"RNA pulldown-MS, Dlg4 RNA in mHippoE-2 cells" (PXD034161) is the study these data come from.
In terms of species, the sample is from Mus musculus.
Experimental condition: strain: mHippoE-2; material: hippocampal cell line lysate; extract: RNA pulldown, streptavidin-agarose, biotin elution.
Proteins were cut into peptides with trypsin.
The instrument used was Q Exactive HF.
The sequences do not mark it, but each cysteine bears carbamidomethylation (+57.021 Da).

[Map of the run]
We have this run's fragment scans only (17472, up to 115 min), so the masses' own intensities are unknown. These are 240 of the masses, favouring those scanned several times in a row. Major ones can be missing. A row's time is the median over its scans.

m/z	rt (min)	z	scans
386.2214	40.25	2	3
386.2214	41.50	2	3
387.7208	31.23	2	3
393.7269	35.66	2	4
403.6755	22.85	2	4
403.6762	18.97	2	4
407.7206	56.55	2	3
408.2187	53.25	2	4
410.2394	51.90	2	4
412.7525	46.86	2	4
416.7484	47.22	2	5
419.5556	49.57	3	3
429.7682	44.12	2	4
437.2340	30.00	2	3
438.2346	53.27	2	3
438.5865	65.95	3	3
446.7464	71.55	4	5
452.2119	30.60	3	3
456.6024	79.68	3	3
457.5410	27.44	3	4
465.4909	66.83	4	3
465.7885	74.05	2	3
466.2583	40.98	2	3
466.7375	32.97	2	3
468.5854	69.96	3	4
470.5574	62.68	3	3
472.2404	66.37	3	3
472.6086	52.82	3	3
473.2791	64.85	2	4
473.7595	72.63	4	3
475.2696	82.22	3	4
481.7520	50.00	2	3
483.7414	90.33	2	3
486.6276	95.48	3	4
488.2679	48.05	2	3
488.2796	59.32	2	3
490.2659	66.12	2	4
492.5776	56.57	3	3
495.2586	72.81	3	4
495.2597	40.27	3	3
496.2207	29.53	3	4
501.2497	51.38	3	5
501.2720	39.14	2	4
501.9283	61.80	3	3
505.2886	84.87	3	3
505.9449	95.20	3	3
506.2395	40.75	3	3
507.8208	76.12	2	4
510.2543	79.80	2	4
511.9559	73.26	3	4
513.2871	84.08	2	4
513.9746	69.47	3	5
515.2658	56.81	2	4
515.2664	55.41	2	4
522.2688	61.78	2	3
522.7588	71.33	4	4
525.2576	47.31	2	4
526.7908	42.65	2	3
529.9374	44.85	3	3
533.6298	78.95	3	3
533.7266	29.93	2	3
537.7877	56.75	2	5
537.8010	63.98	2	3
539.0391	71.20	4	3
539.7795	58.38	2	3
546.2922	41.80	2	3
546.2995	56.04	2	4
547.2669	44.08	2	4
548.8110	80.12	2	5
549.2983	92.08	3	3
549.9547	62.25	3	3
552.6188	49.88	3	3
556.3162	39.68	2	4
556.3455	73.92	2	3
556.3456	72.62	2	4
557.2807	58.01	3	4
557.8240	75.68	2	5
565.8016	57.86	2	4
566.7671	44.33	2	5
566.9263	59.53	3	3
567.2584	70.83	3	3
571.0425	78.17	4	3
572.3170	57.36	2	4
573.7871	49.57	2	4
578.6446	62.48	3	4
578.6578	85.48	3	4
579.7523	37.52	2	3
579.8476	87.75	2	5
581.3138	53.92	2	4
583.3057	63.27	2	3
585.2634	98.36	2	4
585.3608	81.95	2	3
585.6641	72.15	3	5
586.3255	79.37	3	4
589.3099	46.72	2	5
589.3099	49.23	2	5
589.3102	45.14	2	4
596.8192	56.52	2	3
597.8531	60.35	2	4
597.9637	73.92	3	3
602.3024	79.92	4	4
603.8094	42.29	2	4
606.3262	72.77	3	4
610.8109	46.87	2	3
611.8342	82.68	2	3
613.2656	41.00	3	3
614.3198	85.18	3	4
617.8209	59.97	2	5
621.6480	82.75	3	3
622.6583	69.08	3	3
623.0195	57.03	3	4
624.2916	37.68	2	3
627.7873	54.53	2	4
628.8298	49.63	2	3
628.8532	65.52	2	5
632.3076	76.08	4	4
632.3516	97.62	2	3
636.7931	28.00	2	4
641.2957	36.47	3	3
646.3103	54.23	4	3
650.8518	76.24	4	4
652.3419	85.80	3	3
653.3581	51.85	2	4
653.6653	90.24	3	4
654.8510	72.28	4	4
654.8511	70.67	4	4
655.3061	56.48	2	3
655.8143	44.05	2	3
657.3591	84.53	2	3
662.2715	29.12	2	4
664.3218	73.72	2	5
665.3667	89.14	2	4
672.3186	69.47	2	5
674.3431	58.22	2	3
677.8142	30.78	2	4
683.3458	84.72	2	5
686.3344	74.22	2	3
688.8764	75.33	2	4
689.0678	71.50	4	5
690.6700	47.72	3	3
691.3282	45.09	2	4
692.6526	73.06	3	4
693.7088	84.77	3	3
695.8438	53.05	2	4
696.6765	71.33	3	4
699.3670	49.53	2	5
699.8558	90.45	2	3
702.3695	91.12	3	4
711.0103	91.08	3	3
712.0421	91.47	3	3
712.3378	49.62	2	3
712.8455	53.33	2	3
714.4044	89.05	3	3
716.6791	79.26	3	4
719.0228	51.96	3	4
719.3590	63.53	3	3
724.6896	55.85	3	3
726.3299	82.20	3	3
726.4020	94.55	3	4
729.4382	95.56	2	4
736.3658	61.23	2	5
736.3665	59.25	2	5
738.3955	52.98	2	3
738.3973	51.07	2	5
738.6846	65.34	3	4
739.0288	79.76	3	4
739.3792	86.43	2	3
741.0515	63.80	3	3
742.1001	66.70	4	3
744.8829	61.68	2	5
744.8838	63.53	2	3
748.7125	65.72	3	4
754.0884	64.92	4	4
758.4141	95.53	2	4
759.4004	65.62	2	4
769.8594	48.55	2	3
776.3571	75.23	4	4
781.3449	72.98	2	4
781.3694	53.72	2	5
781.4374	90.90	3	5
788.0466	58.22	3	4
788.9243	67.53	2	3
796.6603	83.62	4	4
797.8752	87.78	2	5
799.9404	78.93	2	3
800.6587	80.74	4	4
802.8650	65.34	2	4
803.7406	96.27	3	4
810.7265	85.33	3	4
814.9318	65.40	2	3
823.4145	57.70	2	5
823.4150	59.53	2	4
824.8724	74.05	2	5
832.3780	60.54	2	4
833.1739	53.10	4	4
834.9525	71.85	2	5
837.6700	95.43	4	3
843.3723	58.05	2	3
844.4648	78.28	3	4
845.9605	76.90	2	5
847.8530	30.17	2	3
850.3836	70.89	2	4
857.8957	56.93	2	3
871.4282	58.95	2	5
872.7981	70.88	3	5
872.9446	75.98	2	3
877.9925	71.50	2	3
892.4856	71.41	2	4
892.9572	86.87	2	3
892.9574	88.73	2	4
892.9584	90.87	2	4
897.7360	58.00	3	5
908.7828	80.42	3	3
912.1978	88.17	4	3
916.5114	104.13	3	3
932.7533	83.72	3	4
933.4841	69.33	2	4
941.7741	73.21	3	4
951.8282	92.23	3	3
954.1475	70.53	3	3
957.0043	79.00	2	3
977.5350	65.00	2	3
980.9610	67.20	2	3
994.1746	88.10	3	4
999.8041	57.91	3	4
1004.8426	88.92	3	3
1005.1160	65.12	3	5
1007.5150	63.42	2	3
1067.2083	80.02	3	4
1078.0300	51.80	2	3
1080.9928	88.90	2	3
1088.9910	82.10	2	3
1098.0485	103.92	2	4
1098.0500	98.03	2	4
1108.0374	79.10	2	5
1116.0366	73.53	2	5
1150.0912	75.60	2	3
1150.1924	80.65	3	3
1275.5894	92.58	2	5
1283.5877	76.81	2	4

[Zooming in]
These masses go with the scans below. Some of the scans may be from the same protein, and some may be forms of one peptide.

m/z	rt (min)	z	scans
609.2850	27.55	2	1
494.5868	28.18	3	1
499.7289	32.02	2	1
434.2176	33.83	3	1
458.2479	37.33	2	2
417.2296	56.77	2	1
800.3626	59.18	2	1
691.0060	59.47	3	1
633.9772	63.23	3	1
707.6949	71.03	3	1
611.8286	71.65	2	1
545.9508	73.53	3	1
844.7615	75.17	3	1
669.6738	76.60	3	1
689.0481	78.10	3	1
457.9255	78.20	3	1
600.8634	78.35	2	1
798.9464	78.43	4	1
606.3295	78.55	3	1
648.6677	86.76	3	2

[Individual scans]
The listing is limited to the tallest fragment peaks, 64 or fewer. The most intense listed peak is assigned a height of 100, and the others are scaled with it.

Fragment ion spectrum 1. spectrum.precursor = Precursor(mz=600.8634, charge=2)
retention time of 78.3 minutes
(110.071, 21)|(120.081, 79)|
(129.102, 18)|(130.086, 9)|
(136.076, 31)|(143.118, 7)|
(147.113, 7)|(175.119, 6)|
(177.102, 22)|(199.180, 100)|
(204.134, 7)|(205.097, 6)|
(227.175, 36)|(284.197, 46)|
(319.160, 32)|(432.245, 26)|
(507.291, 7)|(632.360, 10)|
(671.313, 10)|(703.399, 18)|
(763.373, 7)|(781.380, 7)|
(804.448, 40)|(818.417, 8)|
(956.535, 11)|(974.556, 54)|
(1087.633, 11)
Best hit: ILGLTASILN[Deamidated]GK
Match probability: 99%
Competing matches: none
From: Endoribonuclease Dicer (Dicer1, Q8R418)
Fragment ions:
- y1, 147.113
- y2, 204.134
- y3, 319.160
- y4, 432.245
- y6, 632.360
- y7, 703.399
- y8, 804.448
- y10, 974.556
- y11, 1087.633
- b2, 227.175
- b3, 284.197
- y1-H2O, 129.102
- y1-NH3, 130.086
- y10-H2O, 956.535
- a2, 199.180

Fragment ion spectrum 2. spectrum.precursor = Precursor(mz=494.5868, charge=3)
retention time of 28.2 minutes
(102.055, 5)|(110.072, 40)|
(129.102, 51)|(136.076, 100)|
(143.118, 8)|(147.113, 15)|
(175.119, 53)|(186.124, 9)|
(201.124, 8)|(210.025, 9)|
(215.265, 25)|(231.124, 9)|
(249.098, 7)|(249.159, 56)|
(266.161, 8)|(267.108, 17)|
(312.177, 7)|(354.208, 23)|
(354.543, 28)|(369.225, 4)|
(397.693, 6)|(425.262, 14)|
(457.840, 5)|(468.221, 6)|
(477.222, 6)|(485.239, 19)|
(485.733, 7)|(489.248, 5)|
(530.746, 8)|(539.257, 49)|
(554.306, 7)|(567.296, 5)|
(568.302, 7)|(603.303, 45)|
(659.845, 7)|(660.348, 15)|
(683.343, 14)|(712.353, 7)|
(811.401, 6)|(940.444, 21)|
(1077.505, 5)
Best hit: YIKHEQEELHR
Match probability: 99%
Competing matches: none
From: Endoribonuclease Dicer (Dicer1, Q8R418)
Fragment ions:
- y1, 175.119
- y2, 312.177
- y3, 425.262
- y4, 554.306
- y5, 683.343
- y6, 811.401
- y7, 940.444
- y8, 1077.505
- y8++, 539.257
- y9++, 603.303
- y10++, 659.845
- y6-NH3++, 397.693
- y8-NH3++, 530.746
- a2, 249.159
- int. HE-H2O, 249.098
- int. KH, 266.161
- int. HE, 267.108
- imm. E, 102.055
- imm. H, 110.072
- imm. Y, 136.076

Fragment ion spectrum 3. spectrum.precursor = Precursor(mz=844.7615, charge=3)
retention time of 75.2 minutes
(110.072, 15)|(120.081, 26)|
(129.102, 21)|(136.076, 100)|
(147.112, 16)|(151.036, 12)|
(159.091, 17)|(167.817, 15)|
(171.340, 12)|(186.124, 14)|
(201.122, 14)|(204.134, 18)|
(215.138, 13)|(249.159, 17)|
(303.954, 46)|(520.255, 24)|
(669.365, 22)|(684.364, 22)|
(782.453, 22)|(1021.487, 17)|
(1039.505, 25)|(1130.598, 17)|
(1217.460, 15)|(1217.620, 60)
Best hit: EAGKQDPELAYISSNFITGHGIGK
Match probability: 90%
Competing matches: none
From: Endoribonuclease Dicer (Dicer1, Q8R418)
Fragment ions:
- y1, 147.112
- y2, 204.134
- y7, 669.365
- y8, 782.453
- y11, 1130.598
- y12, 1217.620
- b10, 1039.505
- b10++, 520.255
- y1-H2O, 129.102
- y2-H2O, 186.124
- b10-H2O, 1021.487
- int. IS, 201.122
- int. IT, 215.138
- imm. H, 110.072
- imm. F, 120.081
- imm. Y, 136.076

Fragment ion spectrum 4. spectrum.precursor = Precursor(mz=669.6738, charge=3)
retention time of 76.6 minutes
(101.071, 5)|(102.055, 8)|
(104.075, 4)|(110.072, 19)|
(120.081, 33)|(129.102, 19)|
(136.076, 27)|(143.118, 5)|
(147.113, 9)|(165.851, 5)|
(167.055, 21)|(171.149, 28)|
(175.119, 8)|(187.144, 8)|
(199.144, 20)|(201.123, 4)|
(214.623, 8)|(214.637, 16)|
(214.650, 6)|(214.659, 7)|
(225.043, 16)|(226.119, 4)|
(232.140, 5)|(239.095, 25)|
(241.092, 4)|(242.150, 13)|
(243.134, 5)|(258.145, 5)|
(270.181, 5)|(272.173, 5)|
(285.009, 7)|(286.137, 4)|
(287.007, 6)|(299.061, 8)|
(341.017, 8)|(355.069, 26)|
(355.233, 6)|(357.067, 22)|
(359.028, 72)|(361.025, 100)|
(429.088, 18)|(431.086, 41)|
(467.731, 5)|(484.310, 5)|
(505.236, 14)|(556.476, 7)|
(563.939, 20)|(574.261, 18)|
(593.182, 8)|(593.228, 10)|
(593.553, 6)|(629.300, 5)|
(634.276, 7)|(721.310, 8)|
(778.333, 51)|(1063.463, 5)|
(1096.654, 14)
Best hit: VVASLLTLM[Oxidation]DGIGSEGSEGR
Match probability: 90%
Competing matches: none
From: ATPase family gene 2 protein homolog A (Afg2a, Q3UMC0)
Fragment ions:
- y1, 175.119
- y2, 232.140
- y5, 505.236
- y6, 634.276
- y7, 721.310
- y8, 778.333
- y11, 1063.463
- b2, 199.144
- b3, 270.181
- a2, 171.149
- imm. E, 102.055

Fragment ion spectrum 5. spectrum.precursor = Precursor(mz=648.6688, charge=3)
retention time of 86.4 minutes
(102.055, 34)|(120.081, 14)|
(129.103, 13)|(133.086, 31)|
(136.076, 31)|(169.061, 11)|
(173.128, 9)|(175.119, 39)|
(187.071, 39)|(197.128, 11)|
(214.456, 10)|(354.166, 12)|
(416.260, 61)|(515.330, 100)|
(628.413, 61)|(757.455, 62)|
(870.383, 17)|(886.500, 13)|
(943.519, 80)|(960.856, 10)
Best hit: QLEESVDSLGEELVQLR
Match probability: 90%
Competing matches: none
From: Kinesin-1 heavy chain (Kif5b, Q61768)
Fragment ions:
- y1, 175.119
- y3, 416.260
- y4, 515.330
- y5, 628.413
- y6, 757.455
- y7, 886.500
- y8, 943.519
- b3-NH3, 354.166
- b8-H2O, 870.383
- int. GE-H2O, 169.061
- int. GE, 187.071
- imm. E, 102.055

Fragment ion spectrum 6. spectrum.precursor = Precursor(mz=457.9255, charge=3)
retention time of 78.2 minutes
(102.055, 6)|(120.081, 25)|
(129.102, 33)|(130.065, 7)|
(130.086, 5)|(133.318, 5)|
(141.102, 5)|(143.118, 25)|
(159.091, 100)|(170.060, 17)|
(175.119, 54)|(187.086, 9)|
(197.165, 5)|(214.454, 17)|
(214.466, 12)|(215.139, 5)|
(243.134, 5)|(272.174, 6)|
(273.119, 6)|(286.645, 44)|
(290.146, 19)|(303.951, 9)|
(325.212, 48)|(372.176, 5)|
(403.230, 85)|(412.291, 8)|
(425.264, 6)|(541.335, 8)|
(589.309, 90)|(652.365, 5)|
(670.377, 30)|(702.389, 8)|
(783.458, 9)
Best hit: GLKLEELWLDR
Match probability: 99%
Competing matches: none
From: Nuclear RNA export factor 1 (Nxf1, Q99JX7)
Fragment ions:
- y1, 175.119
- y2, 290.146
- y3, 403.230
- y4, 589.309
- y5, 702.389
- b4, 412.291
- b5, 541.335
- b6, 670.377
- b7, 783.458
- y2-NH3, 273.119
- y4-NH3++, 286.645
- b3-H2O++, 141.102
- b6-H2O, 652.365
- a2, 143.118
- int. LE-CO, 215.139
- int. LE, 243.134
- int. LEE, 372.176
- imm. E, 102.055
- imm. W, 159.091

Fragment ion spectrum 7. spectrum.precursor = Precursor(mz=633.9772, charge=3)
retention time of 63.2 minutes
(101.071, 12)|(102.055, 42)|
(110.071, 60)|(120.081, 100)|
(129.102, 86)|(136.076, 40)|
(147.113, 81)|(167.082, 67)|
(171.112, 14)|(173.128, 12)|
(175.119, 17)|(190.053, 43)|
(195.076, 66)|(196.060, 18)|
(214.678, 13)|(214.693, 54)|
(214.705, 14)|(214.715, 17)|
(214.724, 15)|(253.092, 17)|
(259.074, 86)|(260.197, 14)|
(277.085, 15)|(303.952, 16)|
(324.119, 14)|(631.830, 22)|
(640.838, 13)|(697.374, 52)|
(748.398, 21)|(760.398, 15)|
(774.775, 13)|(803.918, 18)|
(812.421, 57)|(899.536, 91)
Best hit: EM[Oxidation]ETLEDHPIFNPAIK
Match probability: 90%
Competing matches: none
From: ATP-dependent RNA helicase DHX29 (Dhx29, Q6PGC1)
Fragment ions:
- y1, 147.113
- y2, 260.197
- y8, 899.536
- y11++, 640.838
- y12++, 697.374
- y14++, 812.421
- b2, 277.085
- y1-H2O, 129.102
- y11-H2O++, 631.830
- b2-H2O, 259.074
- a1, 102.055
- int. DH, 253.092
- imm. H, 110.071
- imm. F, 120.081

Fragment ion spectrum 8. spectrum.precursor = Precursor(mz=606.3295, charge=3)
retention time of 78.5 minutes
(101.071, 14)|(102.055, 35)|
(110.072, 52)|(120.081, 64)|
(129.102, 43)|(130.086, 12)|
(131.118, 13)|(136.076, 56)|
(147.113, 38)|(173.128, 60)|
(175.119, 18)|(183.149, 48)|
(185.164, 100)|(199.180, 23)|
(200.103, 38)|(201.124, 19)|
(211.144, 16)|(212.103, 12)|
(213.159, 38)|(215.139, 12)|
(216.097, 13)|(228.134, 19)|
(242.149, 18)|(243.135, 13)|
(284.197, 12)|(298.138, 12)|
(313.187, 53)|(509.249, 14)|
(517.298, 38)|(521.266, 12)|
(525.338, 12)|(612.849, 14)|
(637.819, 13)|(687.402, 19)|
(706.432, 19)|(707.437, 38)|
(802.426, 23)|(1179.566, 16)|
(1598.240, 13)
Best hit: VLAQLLTEM[Oxidation]DGIEQLK
Match probability: 99%
Competing matches: none
From: ATPase family gene 2 protein homolog A (Afg2a, Q3UMC0)
Fragment ions:
- y1, 147.113
- y4, 517.298
- y6, 687.402
- y7, 802.426
- y10, 1179.566
- b2, 213.159
- b3, 284.197
- b5, 525.338
- y1-H2O, 129.102
- y1-NH3, 130.086
- y11-H2O++, 637.819
- a2, 185.164
- int. LAQ, 313.187
- imm. Q, 101.071
- imm. E, 102.055

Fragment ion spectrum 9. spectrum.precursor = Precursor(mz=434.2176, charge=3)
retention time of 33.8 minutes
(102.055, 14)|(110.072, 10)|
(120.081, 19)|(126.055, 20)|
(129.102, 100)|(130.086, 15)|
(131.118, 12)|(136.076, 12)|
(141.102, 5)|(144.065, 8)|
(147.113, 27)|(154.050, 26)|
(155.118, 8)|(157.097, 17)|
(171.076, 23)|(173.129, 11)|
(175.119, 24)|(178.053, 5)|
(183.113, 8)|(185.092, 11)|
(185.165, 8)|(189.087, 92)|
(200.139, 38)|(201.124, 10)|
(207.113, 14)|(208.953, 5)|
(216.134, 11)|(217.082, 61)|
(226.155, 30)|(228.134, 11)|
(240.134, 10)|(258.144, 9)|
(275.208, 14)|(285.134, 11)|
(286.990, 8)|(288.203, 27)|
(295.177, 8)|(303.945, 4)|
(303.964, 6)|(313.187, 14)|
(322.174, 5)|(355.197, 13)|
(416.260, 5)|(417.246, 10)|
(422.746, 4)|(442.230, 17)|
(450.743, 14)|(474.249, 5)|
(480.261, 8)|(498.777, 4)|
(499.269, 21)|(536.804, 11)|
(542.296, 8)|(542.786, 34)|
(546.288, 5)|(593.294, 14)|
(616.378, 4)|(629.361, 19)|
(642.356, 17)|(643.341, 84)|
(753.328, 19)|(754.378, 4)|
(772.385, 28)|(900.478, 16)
Best hit: ESPSEERLEPK
Match probability: 90%
Competing matches: none
From: Mitotic deacetylase associated SANT domain protein (Mideas, E9Q2I4)
Fragment ions:
- y1, 147.113
- y7, 900.478
- y7++, 450.743
- y9++, 542.786
- b2, 217.082
- y1-H2O, 129.102
- y1-NH3, 130.086
- y2-H2O, 226.155
- y3-H2O, 355.197
- y5-NH3++, 313.187
- y7-NH3++, 442.230
- a1, 102.055
- a2, 189.087

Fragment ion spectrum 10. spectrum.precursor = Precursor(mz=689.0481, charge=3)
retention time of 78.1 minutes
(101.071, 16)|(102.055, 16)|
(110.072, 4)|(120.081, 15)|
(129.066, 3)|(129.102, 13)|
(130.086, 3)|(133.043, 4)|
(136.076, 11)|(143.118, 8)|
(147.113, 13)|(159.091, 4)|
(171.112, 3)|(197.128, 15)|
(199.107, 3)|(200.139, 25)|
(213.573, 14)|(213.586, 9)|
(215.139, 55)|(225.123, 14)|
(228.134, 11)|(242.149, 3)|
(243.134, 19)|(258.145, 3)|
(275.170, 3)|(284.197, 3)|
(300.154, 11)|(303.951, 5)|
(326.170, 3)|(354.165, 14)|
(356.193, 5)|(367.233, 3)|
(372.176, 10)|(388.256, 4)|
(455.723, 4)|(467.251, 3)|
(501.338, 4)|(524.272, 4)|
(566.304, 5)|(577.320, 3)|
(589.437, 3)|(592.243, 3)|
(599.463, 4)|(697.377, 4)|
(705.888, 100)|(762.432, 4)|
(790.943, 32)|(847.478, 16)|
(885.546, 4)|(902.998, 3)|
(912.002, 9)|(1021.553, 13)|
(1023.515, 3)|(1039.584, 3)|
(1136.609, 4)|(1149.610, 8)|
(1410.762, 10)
Best hit: EIEIGIPNAQDRLDILQK
Match probability: 99%
Competing matches: none
From: ATPase family gene 2 protein homolog A (Afg2a, Q3UMC0)
Fragment ions:
- y1, 147.113
- y2, 275.170
- y3, 388.256
- y4, 501.338
- y7, 885.546
- y12, 1410.762
- y12++, 705.888
- y13++, 762.432
- y14++, 790.943
- y15++, 847.478
- y16++, 912.002
- b2, 243.134
- b3, 372.176
- y1-H2O, 129.102
- y1-NH3, 130.086
- y2-NH3, 258.145
- y12-NH3++, 697.377
- y16-H2O++, 902.998
- b2-H2O, 225.123
- b3-H2O, 354.165
- b4-H2O, 467.251
- b5-H2O, 524.272
- a1, 102.055
- a2, 215.139
- int. IG-CO, 143.118
- int. IG, 171.112
- int. LQ, 242.149
- int. IGI, 284.197
- int. EIG, 300.154
- imm. Q, 101.071

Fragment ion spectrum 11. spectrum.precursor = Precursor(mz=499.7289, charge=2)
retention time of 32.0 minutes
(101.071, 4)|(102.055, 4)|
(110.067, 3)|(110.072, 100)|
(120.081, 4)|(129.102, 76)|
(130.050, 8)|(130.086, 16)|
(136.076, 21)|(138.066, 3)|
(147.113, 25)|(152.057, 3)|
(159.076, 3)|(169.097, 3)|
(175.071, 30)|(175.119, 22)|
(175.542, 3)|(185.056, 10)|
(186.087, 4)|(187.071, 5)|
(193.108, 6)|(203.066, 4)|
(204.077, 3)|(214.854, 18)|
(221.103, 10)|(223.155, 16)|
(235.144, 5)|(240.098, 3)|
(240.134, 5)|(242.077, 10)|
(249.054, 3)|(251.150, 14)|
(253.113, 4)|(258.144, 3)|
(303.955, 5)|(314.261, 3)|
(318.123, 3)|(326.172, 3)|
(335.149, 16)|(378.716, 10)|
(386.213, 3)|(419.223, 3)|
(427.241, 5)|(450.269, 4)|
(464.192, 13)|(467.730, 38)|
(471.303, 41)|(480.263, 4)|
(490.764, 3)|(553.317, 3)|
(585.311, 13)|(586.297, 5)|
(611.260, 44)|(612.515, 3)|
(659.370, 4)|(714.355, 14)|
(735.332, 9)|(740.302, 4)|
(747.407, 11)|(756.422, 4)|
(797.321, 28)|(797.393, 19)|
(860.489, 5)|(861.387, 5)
Best hit: no reliable match

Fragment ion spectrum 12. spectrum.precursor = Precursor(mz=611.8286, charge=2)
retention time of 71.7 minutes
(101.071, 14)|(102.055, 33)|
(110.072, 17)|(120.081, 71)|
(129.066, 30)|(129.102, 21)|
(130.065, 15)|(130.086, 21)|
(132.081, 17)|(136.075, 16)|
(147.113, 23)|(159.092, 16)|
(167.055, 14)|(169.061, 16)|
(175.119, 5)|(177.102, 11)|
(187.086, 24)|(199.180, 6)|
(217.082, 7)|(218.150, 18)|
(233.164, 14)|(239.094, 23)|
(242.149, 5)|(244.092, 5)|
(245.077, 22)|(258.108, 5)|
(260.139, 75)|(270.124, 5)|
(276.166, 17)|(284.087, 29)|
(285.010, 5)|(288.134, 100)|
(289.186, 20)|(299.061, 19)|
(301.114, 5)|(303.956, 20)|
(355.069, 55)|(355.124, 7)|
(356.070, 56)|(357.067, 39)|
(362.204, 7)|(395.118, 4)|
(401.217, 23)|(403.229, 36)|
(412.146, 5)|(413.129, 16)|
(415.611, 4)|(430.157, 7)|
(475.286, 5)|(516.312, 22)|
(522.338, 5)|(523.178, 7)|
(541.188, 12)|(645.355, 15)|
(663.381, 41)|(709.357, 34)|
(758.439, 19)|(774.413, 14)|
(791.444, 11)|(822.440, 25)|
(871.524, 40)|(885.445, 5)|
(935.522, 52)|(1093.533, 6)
Best hit: TWLLSM[Oxidation]IQSK
Match probability: 99%
Competing matches: none
From: Nuclear RNA export factor 1 (Nxf1, Q99JX7)
Fragment ions:
- y1, 147.113
- y3, 362.204
- y4, 475.286
- y6, 709.357
- y7, 822.440
- y8, 935.522
- b2, 288.134
- b3, 401.217
- y1-H2O, 129.102
- y1-NH3, 130.086
- y6-CH4SO, 645.355
- y7-CH4SO, 758.439
- y8-CH4SO, 871.524
- b2-H2O, 270.124
- a2, 260.139
- imm. Q, 101.071
- imm. W, 159.092

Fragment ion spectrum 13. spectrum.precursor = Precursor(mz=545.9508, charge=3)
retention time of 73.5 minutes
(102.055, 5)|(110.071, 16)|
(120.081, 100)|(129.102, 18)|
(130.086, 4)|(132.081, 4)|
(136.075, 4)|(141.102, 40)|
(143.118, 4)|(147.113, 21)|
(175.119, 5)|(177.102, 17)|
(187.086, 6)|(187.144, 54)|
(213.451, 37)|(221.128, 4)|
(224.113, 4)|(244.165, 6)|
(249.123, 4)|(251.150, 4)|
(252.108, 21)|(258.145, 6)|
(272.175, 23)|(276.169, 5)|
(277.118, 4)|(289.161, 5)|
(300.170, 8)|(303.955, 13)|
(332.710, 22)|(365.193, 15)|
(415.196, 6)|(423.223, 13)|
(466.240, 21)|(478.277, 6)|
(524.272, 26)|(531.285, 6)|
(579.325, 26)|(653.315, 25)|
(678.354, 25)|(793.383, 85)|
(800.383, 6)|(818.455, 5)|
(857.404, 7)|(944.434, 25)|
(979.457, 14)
Best hit: TLNHLISGFETFEK
Match probability: 99%
Competing matches: none
From: Endoribonuclease Dicer (Dicer1, Q8R418)
Fragment ions:
- y1, 147.113
- y3, 423.223
- y4, 524.272
- y5, 653.315
- y6, 800.383
- y7, 857.404
- y8, 944.434
- b4, 466.240
- b5, 579.325
- y1-H2O, 129.102
- y1-NH3, 130.086
- y2-H2O, 258.145
- b8-H2O, 818.455
- a2, 187.144
- int. TF-CO, 221.128
- int. NH-CO, 224.113
- int. TF, 249.123
- int. HL, 251.150
- int. NH, 252.108
- int. FE, 277.118
- int. LNH, 365.193
- int. LNHL, 478.277
- imm. E, 102.055
- imm. H, 110.071
- imm. F, 120.081
Probably co-isolated: LWDFIENR [z=2] - y1 175.119, y2 289.161, b2 300.170, b3 415.196, y4 531.285, y5 678.354, y6 793.383, y7 979.457

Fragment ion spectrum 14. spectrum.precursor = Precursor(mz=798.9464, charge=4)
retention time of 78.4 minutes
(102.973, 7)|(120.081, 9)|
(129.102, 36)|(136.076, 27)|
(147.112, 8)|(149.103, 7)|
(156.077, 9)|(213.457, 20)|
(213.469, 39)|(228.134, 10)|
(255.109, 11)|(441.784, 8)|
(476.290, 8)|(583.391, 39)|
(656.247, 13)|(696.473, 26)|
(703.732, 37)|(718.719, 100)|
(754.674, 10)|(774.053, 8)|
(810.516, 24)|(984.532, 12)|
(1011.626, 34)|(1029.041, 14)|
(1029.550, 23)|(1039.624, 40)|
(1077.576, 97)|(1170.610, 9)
Best hit: RISIIINASAPPYTVQNELKPEQIEQLK
Match probability: 90%
Competing matches: none
From: Nuclear RNA export factor 1 (Nxf1, Q99JX7)
Fragment ions:
- y1, 147.112
- y8, 984.532
- y17++, 1029.041
- y18++, 1077.576
- y18+++, 718.719
- b5, 583.391
- b6, 696.473
- b7, 810.516
- b10, 1039.624
- y1-H2O, 129.102
- a10, 1011.626
- int. IN, 228.134
- imm. Y, 136.076
- y17++ isotope, 1029.550

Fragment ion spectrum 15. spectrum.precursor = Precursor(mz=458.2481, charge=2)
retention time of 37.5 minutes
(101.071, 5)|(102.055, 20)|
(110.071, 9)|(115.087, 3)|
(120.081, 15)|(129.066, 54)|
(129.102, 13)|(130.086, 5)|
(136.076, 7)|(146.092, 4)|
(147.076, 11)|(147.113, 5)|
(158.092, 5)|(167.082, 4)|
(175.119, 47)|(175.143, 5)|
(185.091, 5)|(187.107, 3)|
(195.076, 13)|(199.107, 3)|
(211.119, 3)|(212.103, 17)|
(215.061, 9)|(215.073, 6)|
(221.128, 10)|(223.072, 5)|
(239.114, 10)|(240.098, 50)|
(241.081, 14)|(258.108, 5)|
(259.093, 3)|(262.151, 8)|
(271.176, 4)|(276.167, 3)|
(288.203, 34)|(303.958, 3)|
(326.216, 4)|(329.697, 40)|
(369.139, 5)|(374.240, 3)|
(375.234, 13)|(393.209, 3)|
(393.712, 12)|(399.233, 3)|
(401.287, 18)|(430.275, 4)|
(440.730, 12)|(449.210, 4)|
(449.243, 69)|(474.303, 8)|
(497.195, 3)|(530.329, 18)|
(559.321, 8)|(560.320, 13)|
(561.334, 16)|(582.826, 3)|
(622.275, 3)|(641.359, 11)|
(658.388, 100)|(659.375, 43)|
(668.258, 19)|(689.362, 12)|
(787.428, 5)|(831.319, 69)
Best hit: QQEEILR
Match probability: 98%
Competing matches: none
From: GRB10-interacting GYF protein 2 (Gigyf2, Q6Y7W8) (or a close relative)
Fragment ions:
- y1, 175.119
- y2, 288.203
- y3, 401.287
- y4, 530.329
- y5, 659.375
- y6, 787.428
- y1-NH3, 158.092
- y2-NH3, 271.176
- y5-H2O, 641.359
- b2-H2O, 239.114
- b2-NH3, 240.098
- b3-NH3, 369.139
- b4-H2O, 497.195
- a1, 101.071
- prec-H2O++, 449.243
- imm. E, 102.055

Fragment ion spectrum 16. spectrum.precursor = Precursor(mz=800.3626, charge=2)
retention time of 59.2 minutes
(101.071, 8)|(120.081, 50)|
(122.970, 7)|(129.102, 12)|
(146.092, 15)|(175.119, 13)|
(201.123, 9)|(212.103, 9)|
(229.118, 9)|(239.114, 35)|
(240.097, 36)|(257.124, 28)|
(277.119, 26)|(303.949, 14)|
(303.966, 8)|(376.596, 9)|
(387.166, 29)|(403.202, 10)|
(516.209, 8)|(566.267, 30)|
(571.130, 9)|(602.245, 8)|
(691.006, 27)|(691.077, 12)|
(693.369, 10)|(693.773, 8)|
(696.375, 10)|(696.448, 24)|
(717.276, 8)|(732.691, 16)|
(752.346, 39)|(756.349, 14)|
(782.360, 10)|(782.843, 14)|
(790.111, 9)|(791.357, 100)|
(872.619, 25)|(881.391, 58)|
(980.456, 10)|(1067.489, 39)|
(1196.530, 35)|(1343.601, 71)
Best hit: QQFESVEWYNNR
Match probability: 99%
Competing matches: none
From: Endoribonuclease Dicer (Dicer1, Q8R418)
Fragment ions:
- y1, 175.119
- y3, 403.202
- y4, 566.267
- y5, 752.346
- y6, 881.391
- y7, 980.456
- y8, 1067.489
- y9, 1196.530
- y10, 1343.601
- b2, 257.124
- b2-H2O, 239.114
- b2-NH3, 240.097
- b3-NH3, 387.166
- b4-NH3, 516.209
- a1, 101.071
- prec-H2O++, 791.357
- int. VE-CO, 201.123
- int. VE, 229.118
- int. FE, 277.119
- imm. F, 120.081

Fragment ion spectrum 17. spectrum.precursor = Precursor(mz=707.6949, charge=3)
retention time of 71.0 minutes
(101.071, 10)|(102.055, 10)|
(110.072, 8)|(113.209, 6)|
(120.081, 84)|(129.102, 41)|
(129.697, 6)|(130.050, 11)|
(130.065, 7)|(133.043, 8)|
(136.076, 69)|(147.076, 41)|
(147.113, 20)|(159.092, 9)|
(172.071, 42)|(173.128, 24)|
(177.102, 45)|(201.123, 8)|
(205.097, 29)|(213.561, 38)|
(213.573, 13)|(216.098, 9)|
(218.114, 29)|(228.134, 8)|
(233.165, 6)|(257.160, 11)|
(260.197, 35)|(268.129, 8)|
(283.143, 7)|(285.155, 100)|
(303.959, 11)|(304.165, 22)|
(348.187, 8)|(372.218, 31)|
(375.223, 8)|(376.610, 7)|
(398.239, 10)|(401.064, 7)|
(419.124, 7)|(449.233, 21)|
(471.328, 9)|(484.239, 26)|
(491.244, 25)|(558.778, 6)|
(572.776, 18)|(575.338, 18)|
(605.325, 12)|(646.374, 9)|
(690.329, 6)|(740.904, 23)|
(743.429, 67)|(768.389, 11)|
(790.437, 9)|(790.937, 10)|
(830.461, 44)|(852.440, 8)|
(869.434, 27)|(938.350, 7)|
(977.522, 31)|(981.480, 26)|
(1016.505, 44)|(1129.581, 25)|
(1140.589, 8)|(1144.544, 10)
Best hit: KIHALCEEYFSPASLDLK
Match probability: 99%
Competing matches: none
From: Endoribonuclease Dicer (Dicer1, Q8R418)
Fragment ions:
- y1, 147.113
- y2, 260.197
- y3, 375.223
- y5, 575.338
- y6, 646.374
- y7, 743.429
- y7++, 372.218
- y8, 830.461
- y9, 977.522
- y10, 1140.589
- b7, 852.440
- b8, 981.480
- b8++, 491.244
- b9, 1144.544
- b9++, 572.776
- y1-H2O, 129.102
- int. CEE, 419.124
- int. PASLD, 484.239
- imm. E, 102.055
- imm. H, 110.072
- imm. F, 120.081
- imm. C(cam), 133.043
- imm. Y, 136.076

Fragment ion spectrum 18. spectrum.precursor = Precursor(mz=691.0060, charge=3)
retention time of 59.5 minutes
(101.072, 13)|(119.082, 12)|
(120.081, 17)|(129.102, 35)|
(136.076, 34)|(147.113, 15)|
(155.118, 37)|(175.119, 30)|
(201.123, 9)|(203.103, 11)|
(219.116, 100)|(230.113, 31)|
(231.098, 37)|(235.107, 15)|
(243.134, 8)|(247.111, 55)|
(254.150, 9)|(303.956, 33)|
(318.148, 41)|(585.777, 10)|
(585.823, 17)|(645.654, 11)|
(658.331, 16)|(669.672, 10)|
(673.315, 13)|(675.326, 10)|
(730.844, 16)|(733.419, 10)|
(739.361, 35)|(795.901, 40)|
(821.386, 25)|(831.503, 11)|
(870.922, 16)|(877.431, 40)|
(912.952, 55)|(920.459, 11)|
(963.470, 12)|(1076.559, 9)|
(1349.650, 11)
Best hit: M[Oxidation]VAYLQDSALDDERLTSK
Match probability: 99%
Competing matches: none
From: GRB10-interacting GYF protein 2 (Gigyf2, Q6Y7W8)
Fragment ions:
- y1, 147.113
- y6, 733.419
- y8, 963.470
- y9, 1076.559
- y12, 1349.650
- y12++, 675.326
- y13++, 739.361
- y14++, 795.901
- y15++, 877.431
- y16++, 912.952
- b2, 247.111
- b3, 318.148
- y1-H2O, 129.102
- y13-NH3++, 730.844
- b3-CH4SO, 254.150
- a2, 219.116
- prec-CH4SO+++, 669.672
- int. AY, 235.107
- imm. Q, 101.072
- imm. Y, 136.076

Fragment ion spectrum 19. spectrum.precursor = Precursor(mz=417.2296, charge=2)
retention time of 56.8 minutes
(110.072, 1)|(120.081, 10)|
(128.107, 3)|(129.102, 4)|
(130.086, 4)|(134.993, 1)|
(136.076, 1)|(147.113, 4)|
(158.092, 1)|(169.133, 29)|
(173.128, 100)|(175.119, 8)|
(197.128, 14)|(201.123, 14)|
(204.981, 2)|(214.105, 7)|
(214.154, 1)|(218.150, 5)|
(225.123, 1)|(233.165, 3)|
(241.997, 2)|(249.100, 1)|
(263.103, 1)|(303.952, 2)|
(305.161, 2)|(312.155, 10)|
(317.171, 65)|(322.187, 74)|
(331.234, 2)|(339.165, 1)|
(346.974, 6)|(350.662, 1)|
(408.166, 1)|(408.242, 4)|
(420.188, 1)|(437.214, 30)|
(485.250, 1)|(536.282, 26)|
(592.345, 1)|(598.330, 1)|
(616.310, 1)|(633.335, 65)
Best hit: SLPVDFR
Match probability: 99%
Competing matches: none
From: Endoribonuclease Dicer (Dicer1, Q8R418)
Fragment ions:
- y1, 175.119
- y2, 322.187
- y3, 437.214
- y4, 536.282
- y5, 633.335
- y5++, 317.171
- b2, 201.123
- y1-NH3, 158.092
- y2-NH3, 305.161
- y3-NH3, 420.188
- y5-NH3, 616.310
- a2, 173.128
- int. PV-CO, 169.133
- int. PV, 197.128
- int. DF, 263.103
- int. PVD, 312.155
- imm. F, 120.081

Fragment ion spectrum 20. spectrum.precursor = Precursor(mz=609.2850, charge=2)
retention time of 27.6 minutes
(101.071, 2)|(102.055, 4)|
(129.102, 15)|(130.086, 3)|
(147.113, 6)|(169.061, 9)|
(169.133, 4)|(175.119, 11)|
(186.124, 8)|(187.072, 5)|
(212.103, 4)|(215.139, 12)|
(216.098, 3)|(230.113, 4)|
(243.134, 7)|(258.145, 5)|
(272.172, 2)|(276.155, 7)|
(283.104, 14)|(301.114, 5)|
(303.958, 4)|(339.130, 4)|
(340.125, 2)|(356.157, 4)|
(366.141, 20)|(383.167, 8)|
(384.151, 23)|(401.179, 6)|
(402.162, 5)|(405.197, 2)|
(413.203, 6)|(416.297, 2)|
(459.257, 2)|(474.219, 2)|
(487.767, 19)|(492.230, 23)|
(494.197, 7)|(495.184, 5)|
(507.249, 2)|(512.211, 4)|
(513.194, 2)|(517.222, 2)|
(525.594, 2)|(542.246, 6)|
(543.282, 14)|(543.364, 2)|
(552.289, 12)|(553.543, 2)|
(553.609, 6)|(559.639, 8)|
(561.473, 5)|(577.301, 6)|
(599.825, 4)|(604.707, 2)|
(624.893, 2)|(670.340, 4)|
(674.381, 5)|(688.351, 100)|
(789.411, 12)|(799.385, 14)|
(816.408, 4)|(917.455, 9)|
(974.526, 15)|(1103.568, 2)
Best hit: EGNTQPVSEEK
Match probability: 99%
Competing matches: none
From: ATPase family gene 2 protein homolog A (Afg2a, Q3UMC0)
Fragment ions:
- y1, 147.113
- y2, 276.155
- y3, 405.197
- y4, 492.230
- y6, 688.351
- y7, 816.408
- y8, 917.455
- b2, 187.072
- b3, 301.114
- b4, 402.162
- y1-H2O, 129.102
- y1-NH3, 130.086
- y2-H2O, 258.145
- y4-H2O, 474.219
- y6-H2O, 670.340
- y7-NH3, 799.385
- y9-H2O++, 507.249
- b2-H2O, 169.061
- b3-H2O, 283.104
- b4-H2O, 384.151
- b5-H2O, 512.211
- b5-NH3, 513.194
- a1, 102.055
- int. TQ-H2O, 212.103
- int. NT, 216.098
- int. TQ, 230.113
- int. GNTQ, 401.179
- int. PVSE, 413.203
- int. PVSEE, 542.246
- imm. Q, 101.071
Probably co-isolated: IEGKDEEIKR [z=2] - y1 175.119, b2 243.134, y3 416.297, y5 674.381, y6 789.411, y8 974.526, y9 1103.568

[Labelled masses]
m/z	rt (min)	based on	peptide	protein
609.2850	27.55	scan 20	EGNTQPVSEEK	Afg2a
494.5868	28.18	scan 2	YIKHEQEELHR	Dicer1
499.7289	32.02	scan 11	unknown	-
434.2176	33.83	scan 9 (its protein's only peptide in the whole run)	ESPSEERLEPK	Mideas (rests on one peptide)
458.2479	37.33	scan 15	QQEEILR	Gigyf2 (or a close relative)
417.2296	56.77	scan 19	SLPVDFR	Dicer1
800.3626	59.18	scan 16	QQFESVEWYNNR	Dicer1
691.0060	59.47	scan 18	M[Oxidation]VAYLQDSALDDERLTSK	Gigyf2
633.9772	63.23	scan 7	EM[Oxidation]ETLEDHPIFNPAIK	Dhx29
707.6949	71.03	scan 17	KIHALCEEYFSPASLDLK	Dicer1
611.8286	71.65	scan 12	TWLLSM[Oxidation]IQSK	Nxf1
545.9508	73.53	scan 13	TLNHLISGFETFEK	Dicer1
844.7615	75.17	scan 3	EAGKQDPELAYISSNFITGHGIGK	Dicer1
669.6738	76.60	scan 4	VVASLLTLM[Oxidation]DGIGSEGSEGR	Afg2a
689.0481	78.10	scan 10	EIEIGIPNAQDRLDILQK	Afg2a
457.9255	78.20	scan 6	GLKLEELWLDR	Nxf1
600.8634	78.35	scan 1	ILGLTASILN[Deamidated]GK	Dicer1
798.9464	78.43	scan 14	RISIIINASAPPYTVQNELKPEQIEQLK	Nxf1
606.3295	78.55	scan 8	VLAQLLTEM[Oxidation]DGIEQLK	Afg2a
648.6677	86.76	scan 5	QLEESVDSLGEELVQLR	Kif5b

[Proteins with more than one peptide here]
- Scans 1, 2, 3, 13, 16, 17 and 19: 7 peptides of Endoribonuclease Dicer (Dicer1, Q8R418). These scans cover residues 202-213, 332-342, 354-371, 393-404, 463-486, 1084-1090 and 1652-1665 of its 1916 residues.
- Scans 4, 8, 10 and 20: 4 peptides of ATPase family gene 2 protein homolog A (Afg2a, Q3UMC0). These scans cover residues 297-307, 473-492, 518-535 and 749-764 of its 893 residues.
- Scans 6, 12 and 14: 3 peptides of Nuclear RNA export factor 1 (Nxf1, Q99JX7). These scans cover residues 132-141, 185-212 and 313-323 of its 618 residues.
- Scans 15 and 18: 2 peptides of GRB10-interacting GYF protein 2 (Gigyf2, Q6Y7W8). These scans cover residues 499-516 and 765-771 of its 1291 residues. 1 of the peptides could also come from a close relative.